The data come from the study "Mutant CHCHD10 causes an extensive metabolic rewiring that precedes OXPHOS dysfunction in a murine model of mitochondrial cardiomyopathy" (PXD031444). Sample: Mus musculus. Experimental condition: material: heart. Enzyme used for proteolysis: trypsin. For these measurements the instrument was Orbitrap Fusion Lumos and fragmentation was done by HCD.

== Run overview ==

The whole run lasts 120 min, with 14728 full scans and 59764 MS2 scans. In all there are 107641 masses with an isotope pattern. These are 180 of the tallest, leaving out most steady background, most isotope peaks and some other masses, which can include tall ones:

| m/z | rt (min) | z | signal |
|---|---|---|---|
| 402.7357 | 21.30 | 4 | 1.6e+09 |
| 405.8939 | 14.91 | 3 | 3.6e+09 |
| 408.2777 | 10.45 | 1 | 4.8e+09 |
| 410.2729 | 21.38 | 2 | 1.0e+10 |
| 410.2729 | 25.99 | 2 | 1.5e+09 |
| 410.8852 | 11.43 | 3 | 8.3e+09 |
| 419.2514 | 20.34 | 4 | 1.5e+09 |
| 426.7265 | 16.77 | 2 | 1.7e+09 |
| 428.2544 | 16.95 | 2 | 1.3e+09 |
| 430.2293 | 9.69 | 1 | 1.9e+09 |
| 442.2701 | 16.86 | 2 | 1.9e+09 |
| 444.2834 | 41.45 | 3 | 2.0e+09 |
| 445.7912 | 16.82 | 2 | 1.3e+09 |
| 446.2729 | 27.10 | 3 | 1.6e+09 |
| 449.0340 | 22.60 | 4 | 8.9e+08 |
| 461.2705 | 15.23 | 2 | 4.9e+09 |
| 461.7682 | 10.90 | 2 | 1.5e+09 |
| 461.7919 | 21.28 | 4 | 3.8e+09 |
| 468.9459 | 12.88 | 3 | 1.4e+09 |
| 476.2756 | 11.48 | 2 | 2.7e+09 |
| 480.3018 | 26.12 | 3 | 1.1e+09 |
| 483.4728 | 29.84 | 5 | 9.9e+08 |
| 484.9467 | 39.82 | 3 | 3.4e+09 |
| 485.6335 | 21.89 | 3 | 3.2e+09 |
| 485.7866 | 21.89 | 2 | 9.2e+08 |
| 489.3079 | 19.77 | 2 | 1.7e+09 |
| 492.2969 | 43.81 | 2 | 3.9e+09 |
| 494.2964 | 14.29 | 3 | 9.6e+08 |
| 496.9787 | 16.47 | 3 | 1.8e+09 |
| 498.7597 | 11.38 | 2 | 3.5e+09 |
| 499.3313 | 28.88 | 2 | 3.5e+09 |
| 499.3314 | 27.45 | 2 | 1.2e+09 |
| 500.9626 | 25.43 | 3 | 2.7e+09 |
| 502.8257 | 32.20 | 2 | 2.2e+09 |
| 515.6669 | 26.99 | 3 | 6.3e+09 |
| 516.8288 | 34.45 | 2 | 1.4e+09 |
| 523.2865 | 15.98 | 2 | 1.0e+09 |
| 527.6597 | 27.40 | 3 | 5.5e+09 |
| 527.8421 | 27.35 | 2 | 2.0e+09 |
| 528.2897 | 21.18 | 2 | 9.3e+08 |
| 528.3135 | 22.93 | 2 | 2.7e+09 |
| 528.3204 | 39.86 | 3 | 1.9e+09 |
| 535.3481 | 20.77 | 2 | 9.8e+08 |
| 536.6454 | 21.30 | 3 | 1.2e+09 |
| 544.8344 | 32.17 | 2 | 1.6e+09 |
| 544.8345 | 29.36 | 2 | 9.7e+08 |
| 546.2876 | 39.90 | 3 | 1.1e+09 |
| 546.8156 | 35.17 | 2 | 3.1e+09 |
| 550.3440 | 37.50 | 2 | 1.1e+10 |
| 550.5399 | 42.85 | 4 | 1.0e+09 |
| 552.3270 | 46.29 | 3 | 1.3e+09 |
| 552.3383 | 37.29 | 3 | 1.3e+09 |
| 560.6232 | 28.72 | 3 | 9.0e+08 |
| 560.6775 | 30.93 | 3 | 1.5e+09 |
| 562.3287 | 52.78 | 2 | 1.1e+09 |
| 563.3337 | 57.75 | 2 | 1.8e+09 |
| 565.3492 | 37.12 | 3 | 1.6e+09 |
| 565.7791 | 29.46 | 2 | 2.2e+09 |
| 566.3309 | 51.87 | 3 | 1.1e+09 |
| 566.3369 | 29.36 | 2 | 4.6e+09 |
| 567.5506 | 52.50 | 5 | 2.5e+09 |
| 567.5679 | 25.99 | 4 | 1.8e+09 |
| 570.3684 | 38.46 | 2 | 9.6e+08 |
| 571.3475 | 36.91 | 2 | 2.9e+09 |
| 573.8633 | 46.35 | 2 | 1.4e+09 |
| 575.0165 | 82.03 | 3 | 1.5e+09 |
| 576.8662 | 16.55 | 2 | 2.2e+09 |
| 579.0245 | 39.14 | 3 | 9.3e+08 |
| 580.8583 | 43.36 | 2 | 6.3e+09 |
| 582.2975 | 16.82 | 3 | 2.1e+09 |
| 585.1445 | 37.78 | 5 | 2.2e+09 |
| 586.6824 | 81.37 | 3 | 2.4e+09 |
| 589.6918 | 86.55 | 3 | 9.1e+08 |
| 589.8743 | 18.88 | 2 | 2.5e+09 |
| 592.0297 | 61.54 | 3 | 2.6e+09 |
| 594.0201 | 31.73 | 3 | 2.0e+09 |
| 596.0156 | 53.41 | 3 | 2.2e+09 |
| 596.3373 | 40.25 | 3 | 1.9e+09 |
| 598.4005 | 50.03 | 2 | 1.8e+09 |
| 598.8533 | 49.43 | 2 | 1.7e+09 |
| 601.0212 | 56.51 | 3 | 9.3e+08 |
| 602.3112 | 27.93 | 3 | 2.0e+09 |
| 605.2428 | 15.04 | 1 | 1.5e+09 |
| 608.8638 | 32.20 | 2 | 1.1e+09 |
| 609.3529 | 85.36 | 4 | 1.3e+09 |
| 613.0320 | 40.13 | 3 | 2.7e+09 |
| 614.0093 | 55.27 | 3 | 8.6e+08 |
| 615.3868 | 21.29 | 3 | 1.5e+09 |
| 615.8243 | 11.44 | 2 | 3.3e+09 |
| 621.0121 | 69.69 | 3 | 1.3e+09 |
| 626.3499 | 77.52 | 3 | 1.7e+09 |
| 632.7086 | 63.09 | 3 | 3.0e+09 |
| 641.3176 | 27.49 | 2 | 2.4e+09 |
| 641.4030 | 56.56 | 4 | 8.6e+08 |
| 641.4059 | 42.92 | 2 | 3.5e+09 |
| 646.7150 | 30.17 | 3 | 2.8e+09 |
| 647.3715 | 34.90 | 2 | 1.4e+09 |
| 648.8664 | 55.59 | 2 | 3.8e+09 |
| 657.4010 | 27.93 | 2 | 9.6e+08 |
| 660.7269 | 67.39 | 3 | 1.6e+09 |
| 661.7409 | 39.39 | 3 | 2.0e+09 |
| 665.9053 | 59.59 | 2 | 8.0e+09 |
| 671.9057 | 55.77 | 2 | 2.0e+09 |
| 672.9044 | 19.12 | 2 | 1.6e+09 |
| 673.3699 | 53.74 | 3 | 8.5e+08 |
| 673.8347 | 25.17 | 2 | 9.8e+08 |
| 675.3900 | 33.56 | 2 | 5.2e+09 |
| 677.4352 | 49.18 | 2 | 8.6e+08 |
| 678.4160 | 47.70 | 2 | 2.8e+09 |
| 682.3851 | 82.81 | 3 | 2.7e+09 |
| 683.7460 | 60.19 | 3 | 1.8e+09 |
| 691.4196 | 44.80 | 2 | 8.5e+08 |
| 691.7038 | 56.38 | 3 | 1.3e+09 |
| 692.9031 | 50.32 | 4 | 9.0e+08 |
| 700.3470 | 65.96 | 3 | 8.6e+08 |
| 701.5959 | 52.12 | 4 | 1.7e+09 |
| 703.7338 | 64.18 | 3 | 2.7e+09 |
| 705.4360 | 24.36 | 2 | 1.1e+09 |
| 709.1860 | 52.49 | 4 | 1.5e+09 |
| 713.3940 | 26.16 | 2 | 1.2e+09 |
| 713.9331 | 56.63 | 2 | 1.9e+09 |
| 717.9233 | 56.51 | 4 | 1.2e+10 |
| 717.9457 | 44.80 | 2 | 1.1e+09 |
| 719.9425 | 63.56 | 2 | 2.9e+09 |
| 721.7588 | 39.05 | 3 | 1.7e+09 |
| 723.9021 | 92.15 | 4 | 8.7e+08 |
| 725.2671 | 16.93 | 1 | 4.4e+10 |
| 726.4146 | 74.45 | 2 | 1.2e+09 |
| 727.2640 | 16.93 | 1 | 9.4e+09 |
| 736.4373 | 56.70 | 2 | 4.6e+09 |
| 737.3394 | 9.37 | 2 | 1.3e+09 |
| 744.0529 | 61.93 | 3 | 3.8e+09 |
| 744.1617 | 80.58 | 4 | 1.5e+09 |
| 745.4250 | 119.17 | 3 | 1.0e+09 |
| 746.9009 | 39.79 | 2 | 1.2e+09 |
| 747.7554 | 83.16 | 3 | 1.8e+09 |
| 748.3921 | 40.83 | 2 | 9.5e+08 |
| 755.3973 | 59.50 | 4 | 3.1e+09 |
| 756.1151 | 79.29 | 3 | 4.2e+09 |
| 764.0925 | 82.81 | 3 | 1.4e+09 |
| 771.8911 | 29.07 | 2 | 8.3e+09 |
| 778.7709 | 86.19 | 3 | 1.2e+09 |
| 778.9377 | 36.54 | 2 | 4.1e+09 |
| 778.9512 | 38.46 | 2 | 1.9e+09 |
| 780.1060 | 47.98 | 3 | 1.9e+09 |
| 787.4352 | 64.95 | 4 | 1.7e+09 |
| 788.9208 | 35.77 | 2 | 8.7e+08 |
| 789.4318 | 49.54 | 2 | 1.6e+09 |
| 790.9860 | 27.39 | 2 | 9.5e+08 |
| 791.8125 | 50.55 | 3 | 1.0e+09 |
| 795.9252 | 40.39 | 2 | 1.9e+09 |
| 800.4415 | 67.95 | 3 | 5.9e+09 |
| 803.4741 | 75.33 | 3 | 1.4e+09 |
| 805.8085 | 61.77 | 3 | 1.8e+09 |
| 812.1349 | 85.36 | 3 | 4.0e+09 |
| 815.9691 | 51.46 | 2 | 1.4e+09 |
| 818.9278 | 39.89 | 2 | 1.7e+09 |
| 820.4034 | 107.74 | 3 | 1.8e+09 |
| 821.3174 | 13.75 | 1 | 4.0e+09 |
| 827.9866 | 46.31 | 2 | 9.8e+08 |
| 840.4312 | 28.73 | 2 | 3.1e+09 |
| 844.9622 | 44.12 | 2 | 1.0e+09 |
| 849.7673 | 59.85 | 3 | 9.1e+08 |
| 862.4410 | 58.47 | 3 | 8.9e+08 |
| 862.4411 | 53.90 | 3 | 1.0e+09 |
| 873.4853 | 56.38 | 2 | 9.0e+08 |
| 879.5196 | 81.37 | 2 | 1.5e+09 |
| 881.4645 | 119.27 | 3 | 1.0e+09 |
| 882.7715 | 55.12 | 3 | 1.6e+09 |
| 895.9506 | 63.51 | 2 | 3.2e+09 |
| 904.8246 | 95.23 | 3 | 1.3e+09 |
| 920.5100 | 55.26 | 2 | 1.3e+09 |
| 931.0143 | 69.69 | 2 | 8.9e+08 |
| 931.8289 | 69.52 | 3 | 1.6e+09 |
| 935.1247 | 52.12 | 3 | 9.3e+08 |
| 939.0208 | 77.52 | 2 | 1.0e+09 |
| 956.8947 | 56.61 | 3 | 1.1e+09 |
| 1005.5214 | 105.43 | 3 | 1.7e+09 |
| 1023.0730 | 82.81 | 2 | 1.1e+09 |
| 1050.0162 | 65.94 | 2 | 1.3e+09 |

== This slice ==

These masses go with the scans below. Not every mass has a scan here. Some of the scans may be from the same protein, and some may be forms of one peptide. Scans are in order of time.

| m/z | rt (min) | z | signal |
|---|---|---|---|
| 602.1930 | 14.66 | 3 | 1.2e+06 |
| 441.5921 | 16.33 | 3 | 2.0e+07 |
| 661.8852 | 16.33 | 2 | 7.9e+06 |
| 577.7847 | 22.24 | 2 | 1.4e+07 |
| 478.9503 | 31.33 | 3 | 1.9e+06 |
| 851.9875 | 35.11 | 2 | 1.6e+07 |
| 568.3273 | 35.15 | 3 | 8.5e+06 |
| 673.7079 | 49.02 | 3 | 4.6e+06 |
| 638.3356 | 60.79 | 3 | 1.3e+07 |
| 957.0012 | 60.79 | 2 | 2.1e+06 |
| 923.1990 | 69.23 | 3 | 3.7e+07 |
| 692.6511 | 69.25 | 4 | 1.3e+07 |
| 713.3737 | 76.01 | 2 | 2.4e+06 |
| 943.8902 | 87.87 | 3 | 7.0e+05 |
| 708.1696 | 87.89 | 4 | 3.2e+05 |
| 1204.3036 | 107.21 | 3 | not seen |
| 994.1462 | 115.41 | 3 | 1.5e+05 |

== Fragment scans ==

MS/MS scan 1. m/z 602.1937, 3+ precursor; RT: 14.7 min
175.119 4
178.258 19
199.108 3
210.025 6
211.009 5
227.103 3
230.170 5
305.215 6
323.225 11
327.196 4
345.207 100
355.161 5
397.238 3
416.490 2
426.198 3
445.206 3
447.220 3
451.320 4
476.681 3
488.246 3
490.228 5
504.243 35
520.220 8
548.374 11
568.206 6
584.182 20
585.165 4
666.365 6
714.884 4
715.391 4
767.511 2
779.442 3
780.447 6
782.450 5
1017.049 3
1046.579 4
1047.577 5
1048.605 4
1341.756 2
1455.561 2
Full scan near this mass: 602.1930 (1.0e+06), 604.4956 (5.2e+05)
Suggested sequence: none found

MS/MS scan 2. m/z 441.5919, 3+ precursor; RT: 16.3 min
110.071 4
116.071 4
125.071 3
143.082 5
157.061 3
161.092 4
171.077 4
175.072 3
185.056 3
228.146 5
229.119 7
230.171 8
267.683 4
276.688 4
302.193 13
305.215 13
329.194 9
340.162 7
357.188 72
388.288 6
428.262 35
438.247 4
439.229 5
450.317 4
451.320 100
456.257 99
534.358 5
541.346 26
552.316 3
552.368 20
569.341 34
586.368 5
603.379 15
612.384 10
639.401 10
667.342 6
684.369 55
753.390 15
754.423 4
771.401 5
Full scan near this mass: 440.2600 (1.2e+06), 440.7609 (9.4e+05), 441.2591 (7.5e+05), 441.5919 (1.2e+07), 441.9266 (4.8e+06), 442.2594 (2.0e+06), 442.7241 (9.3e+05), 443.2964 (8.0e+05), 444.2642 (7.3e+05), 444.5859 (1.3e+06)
Suggested sequence: RAEVLDSTK(+304.21) 99%
Protein: Cytochrome b-c1 complex subunit Rieske, mitochondrial (Uqcrfs1, Q9CR68)
Annotated peaks: b2 at 228.146, int. EV at 229.119, y2-H2O^2 at 267.683, y2^2 at 276.688, cleaved tag at 305.215, a3 at 329.194, b3-NH3 at 340.162, b3 at 357.188, a4 at 428.262, b4-H2O at 438.247, b4-NH3 at 439.229, y1 at 451.320, b4 at 456.257, y2-H2O at 534.358, a5 at 541.346, b5-NH3 at 552.316, y2 at 552.368, b5 at 569.341, y3 at 639.401, b6-NH3 at 667.342, b6 at 684.369, b7-H2O at 753.390, y4 at 754.423, b7 at 771.401

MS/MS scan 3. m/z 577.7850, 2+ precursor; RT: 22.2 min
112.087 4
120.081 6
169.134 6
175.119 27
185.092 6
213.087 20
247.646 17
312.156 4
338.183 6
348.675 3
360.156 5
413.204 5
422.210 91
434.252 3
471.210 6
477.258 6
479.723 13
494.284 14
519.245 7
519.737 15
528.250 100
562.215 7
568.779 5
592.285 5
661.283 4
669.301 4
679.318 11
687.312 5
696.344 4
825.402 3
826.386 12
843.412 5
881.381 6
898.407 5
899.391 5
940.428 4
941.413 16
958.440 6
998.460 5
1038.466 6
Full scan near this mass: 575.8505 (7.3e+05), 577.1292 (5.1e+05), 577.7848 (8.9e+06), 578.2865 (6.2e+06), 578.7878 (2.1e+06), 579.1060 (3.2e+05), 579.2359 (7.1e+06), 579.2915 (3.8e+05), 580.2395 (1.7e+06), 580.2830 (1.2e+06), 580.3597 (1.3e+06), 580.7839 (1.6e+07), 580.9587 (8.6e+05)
Suggested sequence: VPDFSDYRR 99%
Protein: Cytochrome b-c1 complex subunit Rieske, mitochondrial (Uqcrfs1, Q9CR68)
Annotated peaks: immonium R-NH3 at 112.087, immonium F at 120.081, a2 at 169.134, y1 at 175.119, int. PD-CO at 185.092, int. PD at 213.087, b3 at 312.156, y5^2 at 348.675, int. PDF at 360.156, y6-H2O^2 at 413.204, y6^2 at 422.210, y7-NH3^2 at 471.210, y3-NH3 at 477.258, y7^2 at 479.723, y3 at 494.284, y8-H2O^2 at 519.245, y8-NH3^2 at 519.737, y8^2 at 528.250, int. PDFSD at 562.215, precursor-H2O^2 at 568.779, y4-NH3 at 592.285, b6 at 661.283, y5-NH3 at 679.318, y5 at 696.344, y6-H2O at 825.402, y6-NH3 at 826.386, y6 at 843.412, y7-H2O at 940.428, y7-NH3 at 941.413, y7 at 958.440, y8-NH3 at 1038.466

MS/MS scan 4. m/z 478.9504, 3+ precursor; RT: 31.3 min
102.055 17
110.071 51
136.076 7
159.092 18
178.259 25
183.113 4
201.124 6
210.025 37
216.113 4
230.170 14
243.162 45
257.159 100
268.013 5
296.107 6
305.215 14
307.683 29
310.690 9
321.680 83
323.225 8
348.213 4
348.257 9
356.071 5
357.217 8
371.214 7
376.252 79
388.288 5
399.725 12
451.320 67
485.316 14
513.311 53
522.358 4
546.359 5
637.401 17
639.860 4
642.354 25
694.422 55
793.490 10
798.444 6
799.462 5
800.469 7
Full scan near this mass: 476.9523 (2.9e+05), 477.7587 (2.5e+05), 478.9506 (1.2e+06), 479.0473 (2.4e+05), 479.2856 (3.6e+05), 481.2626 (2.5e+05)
Suggested sequence: (+304.21)-AHEVGWK(+304.21) 99%
Protein: Large ribosomal subunit protein uL13 (Rpl13a, P19253)
Annotated peaks: immonium E at 102.055, immonium H at 110.071, immonium W at 159.092, b2^2 at 257.159, cleaved tag at 305.215, y2-NH3^2 at 310.690, b3^2 at 321.680, a1 at 348.257, b4^2 at 371.214, b1 at 376.252, b5^2 at 399.725, y1 at 451.320, a2 at 485.316, b2 at 513.311, y2 at 637.401, b3 at 642.354, y3 at 694.422, y4 at 793.490, b5 at 798.444

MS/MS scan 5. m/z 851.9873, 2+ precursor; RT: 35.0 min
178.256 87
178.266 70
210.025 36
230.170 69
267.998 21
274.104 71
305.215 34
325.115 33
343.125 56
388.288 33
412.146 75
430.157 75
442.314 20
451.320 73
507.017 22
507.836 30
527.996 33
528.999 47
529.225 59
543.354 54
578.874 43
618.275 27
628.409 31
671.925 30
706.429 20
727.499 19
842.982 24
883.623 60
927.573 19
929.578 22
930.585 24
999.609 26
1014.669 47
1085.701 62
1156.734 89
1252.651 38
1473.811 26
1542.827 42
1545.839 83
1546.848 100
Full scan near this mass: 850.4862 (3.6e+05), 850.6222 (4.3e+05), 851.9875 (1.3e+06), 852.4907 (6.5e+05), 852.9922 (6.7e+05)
Suggested sequence: (+42.01)-SGSSSVAAMK(+304.21)K(+304.21) 99%
Protein: Guanine nucleotide-binding protein G(I)/G(S)/G(O) subunit gamma-5 (Gng5, Q80SZ7)
Annotated peaks: b3 at 274.104, cleaved tag at 305.215, b4-H2O at 343.125, b5-H2O at 430.157, y1 at 451.320, b6-H2O at 529.225, y5^2 at 578.874, b7 at 618.275, y6^2 at 628.409, y7^2 at 671.925, y8-H2O^2 at 706.429, precursor-H2O^2 at 842.982, y2 at 883.623, y3 at 1014.669, y4 at 1085.701, y5 at 1156.734, b10 at 1252.651

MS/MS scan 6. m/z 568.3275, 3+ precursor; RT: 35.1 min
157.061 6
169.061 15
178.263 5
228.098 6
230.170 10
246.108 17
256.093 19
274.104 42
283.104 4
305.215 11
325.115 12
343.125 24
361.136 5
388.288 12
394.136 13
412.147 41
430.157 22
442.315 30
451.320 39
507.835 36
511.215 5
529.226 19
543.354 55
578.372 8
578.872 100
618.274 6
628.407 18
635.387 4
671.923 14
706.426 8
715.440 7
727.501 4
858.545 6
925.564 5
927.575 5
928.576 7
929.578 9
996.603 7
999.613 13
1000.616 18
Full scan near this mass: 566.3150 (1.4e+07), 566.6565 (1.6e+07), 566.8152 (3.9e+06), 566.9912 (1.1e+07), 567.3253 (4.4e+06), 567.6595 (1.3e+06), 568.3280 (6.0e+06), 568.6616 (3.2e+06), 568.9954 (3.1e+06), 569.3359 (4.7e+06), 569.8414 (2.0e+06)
Same neutral mass as scan 5, at another charge and at about the same time. The peaks in common include scan 5's b3, b7, y1, y5^2, y6^2 and y7^2.
Suggested sequence: (+42.01)-SGSSSVAAMK(+304.21)K(+304.21) 99%
Protein: Guanine nucleotide-binding protein G(I)/G(S)/G(O) subunit gamma-5 (Gng5, Q80SZ7)
Annotated peaks: b2-H2O at 169.061, a3 at 246.108, b3-H2O at 256.093, b3 at 274.104, cleaved tag at 305.215, b4-H2O at 343.125, b4 at 361.136, b5-H2O at 430.157, y2^2 at 442.315, y1 at 451.320, y3^2 at 507.835, b6-H2O at 529.226, y4^2 at 543.354, y5^2 at 578.872, b7 at 618.274, y6^2 at 628.407, int. AMK(+304.21) at 635.387, y7^2 at 671.923, int. AAMK(+304.21) at 706.426, y8^2 at 715.440

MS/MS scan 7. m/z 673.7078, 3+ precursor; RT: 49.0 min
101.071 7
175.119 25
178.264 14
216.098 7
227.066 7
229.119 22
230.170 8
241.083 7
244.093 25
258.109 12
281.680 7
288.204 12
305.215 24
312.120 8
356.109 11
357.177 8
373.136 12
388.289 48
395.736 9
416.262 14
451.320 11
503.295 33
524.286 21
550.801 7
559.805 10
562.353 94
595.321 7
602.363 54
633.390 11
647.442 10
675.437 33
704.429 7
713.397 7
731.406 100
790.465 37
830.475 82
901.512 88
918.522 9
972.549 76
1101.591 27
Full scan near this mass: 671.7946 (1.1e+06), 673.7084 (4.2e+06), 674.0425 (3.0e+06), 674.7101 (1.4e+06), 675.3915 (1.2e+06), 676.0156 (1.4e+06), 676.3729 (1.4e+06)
Suggested sequence: K(+304.21)EIDQEAAVEVSQLR 95%; alternatively (+304.21)-KEIDQEAAVEVSQLR 5%
The fragments leave the site open.
Protein: Cytochrome b-c1 complex subunit Rieske, mitochondrial (Uqcrfs1, Q9CR68)
Annotated peaks, assuming the first: immonium Q at 101.071, y1 at 175.119, int. SQ at 216.098, int. ID at 229.119, int. DQ at 244.093, int. QE at 258.109, b2^2 at 281.680, y2 at 288.204, cleaved tag at 305.215, int. IDQ at 357.177, int. DQE at 373.136, b4^2 at 395.736, y3 at 416.262, y4 at 503.295, b6^2 at 524.286, b7-H2O^2 at 550.801, b7^2 at 559.805, b2 at 562.353, b8^2 at 595.321, y5 at 602.363, a3 at 647.442, b3 at 675.437, y6-H2O at 713.397, y6 at 731.406, b4 at 790.465, y7 at 830.475, y8 at 901.512, b5 at 918.522, y9 at 972.549, y10 at 1101.591

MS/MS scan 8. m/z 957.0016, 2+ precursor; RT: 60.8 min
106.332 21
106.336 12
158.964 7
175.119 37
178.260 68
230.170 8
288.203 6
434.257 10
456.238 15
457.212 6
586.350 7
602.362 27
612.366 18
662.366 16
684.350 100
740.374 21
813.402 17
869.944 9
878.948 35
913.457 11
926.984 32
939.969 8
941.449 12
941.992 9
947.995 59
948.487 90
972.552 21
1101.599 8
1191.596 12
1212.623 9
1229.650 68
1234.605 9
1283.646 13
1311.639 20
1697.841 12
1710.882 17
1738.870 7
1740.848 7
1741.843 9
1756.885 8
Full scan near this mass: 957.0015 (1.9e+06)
Compared with scan 7, the neutral mass is about 106.11 Da lighter. Recurring here: that scan's y1, y2, y5, y9 and y10. Shifted by that mass: that scan's b2 to 456.238 (b1 here), b4 to 684.350 (b3 here).
Suggested sequence: (+304.21)-EIDQEAAVEVSQLR and a sodium ion in place of a proton (+21.982 Da), position not fixed by the fragments 90%
Protein: Cytochrome b-c1 complex subunit Rieske, mitochondrial (Uqcrfs1, Q9CR68)
Annotated peaks: y1 at 175.119, y2 at 288.203, b1 at 456.238, y5 at 602.362, b3 at 684.350, a5 at 913.457, b5 at 941.449, precursor-H2O^2 at 947.995, precursor-NH3^2 at 948.487, y9 at 972.552, y10 at 1101.599, y11-NH3 at 1212.623, y11 at 1229.650, a9 at 1283.646, b9 at 1311.639, a13 at 1710.882, b13 at 1738.870

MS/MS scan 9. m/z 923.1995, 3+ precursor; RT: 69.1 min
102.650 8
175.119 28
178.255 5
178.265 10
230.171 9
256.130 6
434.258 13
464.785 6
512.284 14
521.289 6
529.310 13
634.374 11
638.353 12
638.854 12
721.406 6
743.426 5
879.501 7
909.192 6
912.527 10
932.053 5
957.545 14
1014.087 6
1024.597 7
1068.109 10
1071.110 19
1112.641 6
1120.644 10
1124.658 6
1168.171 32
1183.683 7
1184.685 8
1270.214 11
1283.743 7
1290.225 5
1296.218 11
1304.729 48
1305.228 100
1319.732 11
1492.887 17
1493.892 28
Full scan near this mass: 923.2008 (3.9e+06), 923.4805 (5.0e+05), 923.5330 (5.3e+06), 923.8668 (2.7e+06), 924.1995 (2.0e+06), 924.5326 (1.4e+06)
Suggested sequence: (+304.21)-ESLSGQAAARPLVATVGLNVPASVR 90%
Protein: Cytochrome b-c1 complex subunit Rieske, mitochondrial (Uqcrfs1, Q9CR68)
Annotated peaks: y1 at 175.119, int. PAS at 256.130, b1 at 434.258, y5-NH3 at 512.284, b2 at 521.289, y5 at 529.310, b3 at 634.374, b10^2 at 638.353, b10^2 iso1 at 638.854, b4 at 721.406, b12^2 at 743.426, y9 at 912.527, y11 at 1112.641, y12 at 1183.683, y12 iso1 at 1184.685, y15 at 1492.887, y15 iso1 at 1493.892

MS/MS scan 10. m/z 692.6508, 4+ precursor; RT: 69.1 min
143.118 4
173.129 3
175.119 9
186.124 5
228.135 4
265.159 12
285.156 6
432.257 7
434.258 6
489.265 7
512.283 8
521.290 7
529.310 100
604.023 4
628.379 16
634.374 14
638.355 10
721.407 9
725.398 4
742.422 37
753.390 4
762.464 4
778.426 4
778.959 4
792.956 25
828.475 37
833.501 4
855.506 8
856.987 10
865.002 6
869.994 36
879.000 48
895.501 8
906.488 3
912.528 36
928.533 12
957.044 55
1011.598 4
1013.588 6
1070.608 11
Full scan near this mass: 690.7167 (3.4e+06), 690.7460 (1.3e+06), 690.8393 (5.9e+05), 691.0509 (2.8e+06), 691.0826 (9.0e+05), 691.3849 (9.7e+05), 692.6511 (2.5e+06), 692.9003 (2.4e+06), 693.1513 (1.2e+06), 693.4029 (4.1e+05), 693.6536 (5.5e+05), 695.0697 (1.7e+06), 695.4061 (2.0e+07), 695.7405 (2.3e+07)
The same neutral mass as scan 9, at another charge and at about the same time. The peaks in common include scan 9's b1, b2, b3, b4, b10^2, y1, y5 and y9.
Suggested sequence: (+304.21)-ESLSGQAAARPLVATVGLNVPASVR 99%
Protein: Cytochrome b-c1 complex subunit Rieske, mitochondrial (Uqcrfs1, Q9CR68)
Annotated peaks: y1 at 175.119, int. LN at 228.135, y5^2 at 265.159, int. GLN at 285.156, y4 at 432.257, b1 at 434.258, y5-NH3 at 512.283, b2 at 521.290, y5 at 529.310, y6 at 628.379, b3 at 634.374, b10^2 at 638.355, b4 at 721.407, y7-NH3 at 725.398, y7 at 742.422, b5 at 778.426, b13^2 at 792.956, b14^2 at 828.475, y8 at 855.506, b15-H2O^2 at 869.994, b15^2 at 879.000, y9-NH3 at 895.501, b6 at 906.488, y9 at 912.528, b16^2 at 928.533, b17^2 at 957.044, y10 at 1011.598, b18^2 at 1013.588, b19^2 at 1070.608

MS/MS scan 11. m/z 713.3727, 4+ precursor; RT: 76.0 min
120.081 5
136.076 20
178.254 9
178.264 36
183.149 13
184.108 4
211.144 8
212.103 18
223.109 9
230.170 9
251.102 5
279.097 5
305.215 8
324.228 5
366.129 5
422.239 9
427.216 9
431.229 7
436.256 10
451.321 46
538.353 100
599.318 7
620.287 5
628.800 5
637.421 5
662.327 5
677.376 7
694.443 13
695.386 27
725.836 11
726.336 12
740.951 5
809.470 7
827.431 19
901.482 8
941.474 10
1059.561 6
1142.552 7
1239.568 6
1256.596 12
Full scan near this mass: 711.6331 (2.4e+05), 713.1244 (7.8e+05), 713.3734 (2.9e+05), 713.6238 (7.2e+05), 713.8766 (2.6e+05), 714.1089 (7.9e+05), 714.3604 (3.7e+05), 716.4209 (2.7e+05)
Suggested sequence: (+304.21)-MYDLNSNNPNPIISYDGVSK(+304.21) at M+1 95%
Protein: Target of rapamycin complex subunit LST8 (Mlst8, Q9DCJ1)
Annotated peaks: immonium Y at 136.076, int. PI-CO at 183.149, int. NP-CO at 184.108, int. PI at 211.144, int. NP at 212.103, int. SY-CO at 223.109, int. SY at 251.102, int. YD at 279.097, cleaved tag at 305.215, int. PII at 324.228, int. SYD at 366.129, int. PNPI at 422.239, b1 at 436.256, y1 at 451.321, y2 at 538.353, b2 at 599.318, y3 at 637.421, y4 at 694.443, y5 at 809.470, b4 at 827.431, b5 at 941.474, y7 at 1059.561, b7 at 1142.552, b8-NH3 at 1239.568, b8 at 1256.596

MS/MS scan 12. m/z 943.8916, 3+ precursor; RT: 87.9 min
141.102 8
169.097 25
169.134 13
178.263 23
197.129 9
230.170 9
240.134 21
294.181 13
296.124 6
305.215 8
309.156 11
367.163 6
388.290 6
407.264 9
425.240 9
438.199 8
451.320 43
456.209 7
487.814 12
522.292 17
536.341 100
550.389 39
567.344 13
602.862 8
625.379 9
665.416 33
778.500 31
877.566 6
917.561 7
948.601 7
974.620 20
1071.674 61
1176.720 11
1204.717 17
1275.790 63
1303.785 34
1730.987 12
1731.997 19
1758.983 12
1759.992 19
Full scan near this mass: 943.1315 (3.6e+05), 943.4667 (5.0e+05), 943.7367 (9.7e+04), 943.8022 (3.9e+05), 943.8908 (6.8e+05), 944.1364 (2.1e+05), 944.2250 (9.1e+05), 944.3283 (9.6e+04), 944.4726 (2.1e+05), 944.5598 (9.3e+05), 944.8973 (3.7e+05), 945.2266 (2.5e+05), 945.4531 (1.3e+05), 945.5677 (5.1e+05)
Suggested sequence: GVAGALRPLLQGAVPAASEPPVLDVK(+304.21) 90%
Protein: Cytochrome b-c1 complex subunit Rieske, mitochondrial (Uqcrfs1, Q9CR68)
Annotated peaks: int. PA-CO at 141.102, int. PA at 169.097, int. VP-CO at 169.134, int. VP at 197.129, int. PAA at 240.134, int. PPV at 294.181, cleaved tag at 305.215, int. PPVL at 407.264, int. PVLD at 425.240, y1 at 451.320, int. PAASE at 456.209, y6^2 at 487.814, int. PPVLD at 522.292, y7^2 at 536.341, y2 at 550.389, b12^2 at 567.344, b13^2 at 602.862, b7 at 625.379, y3 at 665.416, y4 at 778.500, y5 at 877.566, b10 at 948.601, y6 at 974.620, y7 at 1071.674, a13 at 1176.720, b13 at 1204.717, a14 at 1275.790, b14 at 1303.785, a19 at 1730.987, a19 iso1 at 1731.997, b19 at 1758.983, b19 iso1 at 1759.992

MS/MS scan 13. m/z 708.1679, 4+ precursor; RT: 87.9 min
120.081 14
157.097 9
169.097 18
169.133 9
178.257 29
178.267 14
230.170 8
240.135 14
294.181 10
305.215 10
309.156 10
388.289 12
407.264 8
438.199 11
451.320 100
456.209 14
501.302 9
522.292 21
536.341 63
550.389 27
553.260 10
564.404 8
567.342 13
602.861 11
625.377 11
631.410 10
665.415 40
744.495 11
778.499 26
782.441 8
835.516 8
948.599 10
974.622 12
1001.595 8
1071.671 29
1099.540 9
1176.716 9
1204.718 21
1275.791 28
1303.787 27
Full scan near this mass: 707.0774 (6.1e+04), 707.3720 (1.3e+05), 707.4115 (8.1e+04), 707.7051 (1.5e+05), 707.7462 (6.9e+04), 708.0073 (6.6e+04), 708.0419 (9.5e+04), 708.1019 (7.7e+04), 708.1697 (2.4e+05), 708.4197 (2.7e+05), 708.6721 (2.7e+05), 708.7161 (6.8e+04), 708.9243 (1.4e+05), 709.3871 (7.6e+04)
Same neutral mass as scan 12, at another charge and at about the same time. Recurring here: scan 12's b14, y1, y2, y3, y4, y6, y7 and y7^2.
Suggested sequence: GVAGALRPLLQGAVPAASEPPVLDVK(+304.21) 99%
Protein: Cytochrome b-c1 complex subunit Rieske, mitochondrial (Uqcrfs1, Q9CR68)
Annotated peaks: b2 at 157.097, int. PA at 169.097, int. PAA at 240.135, int. PPV at 294.181, cleaved tag at 305.215, int. PPVL at 407.264, y1 at 451.320, int. PAASE at 456.209, int. PPVLD at 522.292, y7^2 at 536.341, y2 at 550.389, int. PAASEP at 553.260, b12^2 at 567.342, b13^2 at 602.861, b7 at 625.377, y3 at 665.415, y4 at 778.499, b9 at 835.516, b10 at 948.599, y6 at 974.622, y7 at 1071.671, a13 at 1176.716, b13 at 1204.718, a14 at 1275.791, b14 at 1303.787

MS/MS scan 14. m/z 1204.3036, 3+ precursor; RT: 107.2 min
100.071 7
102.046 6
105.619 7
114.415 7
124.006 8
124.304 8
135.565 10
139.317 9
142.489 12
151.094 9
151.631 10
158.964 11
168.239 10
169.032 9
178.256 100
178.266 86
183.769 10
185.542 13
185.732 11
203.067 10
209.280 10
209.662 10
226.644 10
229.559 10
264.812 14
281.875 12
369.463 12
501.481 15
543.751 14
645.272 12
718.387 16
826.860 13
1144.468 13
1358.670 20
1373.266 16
Suggested sequence: unknown

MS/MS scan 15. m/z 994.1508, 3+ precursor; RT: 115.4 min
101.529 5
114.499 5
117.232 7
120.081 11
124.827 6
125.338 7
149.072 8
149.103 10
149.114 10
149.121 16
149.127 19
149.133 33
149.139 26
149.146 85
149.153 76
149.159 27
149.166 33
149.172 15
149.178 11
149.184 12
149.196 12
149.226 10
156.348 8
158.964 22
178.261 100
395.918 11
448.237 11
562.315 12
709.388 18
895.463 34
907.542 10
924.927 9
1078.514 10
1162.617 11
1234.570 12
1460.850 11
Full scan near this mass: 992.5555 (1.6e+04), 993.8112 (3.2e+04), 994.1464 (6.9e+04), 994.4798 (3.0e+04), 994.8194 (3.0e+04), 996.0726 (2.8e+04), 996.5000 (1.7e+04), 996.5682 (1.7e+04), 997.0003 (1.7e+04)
Suggested sequence: unassigned

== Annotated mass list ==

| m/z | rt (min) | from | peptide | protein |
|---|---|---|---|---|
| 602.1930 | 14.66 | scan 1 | not assigned | - |
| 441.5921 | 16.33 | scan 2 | RAEVLDSTK(+304.21) | Uqcrfs1 |
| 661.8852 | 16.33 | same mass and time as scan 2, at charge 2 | RAEVLDSTK(+304.21) | Uqcrfs1 |
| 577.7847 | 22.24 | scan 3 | VPDFSDYRR | Uqcrfs1 |
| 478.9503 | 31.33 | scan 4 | (+304.21)-AHEVGWK(+304.21) | Rpl13a |
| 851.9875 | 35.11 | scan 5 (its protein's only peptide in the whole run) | (+42.01)-SGSSSVAAMK(+304.21)K(+304.21) | Gng5 (rests on one peptide) |
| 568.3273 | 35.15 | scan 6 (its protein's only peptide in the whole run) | (+42.01)-SGSSSVAAMK(+304.21)K(+304.21) | Gng5 (rests on one peptide) |
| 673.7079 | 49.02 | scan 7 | K(+304.21)EIDQEAAVEVSQLR (site uncertain) | Uqcrfs1 |
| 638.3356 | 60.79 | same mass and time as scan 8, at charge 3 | (+304.21)-EIDQEAAVEVSQLR with a sodium ion in place of a proton (+21.982 Da); the site is not settled | Uqcrfs1 |
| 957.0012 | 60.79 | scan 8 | (+304.21)-EIDQEAAVEVSQLR and a sodium ion in place of a proton (+21.982 Da), position not fixed by the fragments | Uqcrfs1 |
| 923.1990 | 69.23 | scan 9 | (+304.21)-ESLSGQAAARPLVATVGLNVPASVR | Uqcrfs1 |
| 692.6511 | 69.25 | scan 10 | (+304.21)-ESLSGQAAARPLVATVGLNVPASVR | Uqcrfs1 |
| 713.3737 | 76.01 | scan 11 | (+304.21)-MYDLNSNNPNPIISYDGVSK(+304.21) at M+1 | Mlst8 |
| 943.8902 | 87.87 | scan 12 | GVAGALRPLLQGAVPAASEPPVLDVK(+304.21) | Uqcrfs1 |
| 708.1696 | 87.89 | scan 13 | GVAGALRPLLQGAVPAASEPPVLDVK(+304.21) | Uqcrfs1 |
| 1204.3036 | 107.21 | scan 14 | not assigned | - |
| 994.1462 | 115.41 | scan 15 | not assigned | - |

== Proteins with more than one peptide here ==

- Scans 2, 3, 7, 8, 9, 10, 12 and 13: 6 peptides of Cytochrome b-c1 complex subunit Rieske, mitochondrial (Uqcrfs1, Q9CR68). These scans cover residues 21-46, 53-77, 85-101 and 182-196 of its 274 residues.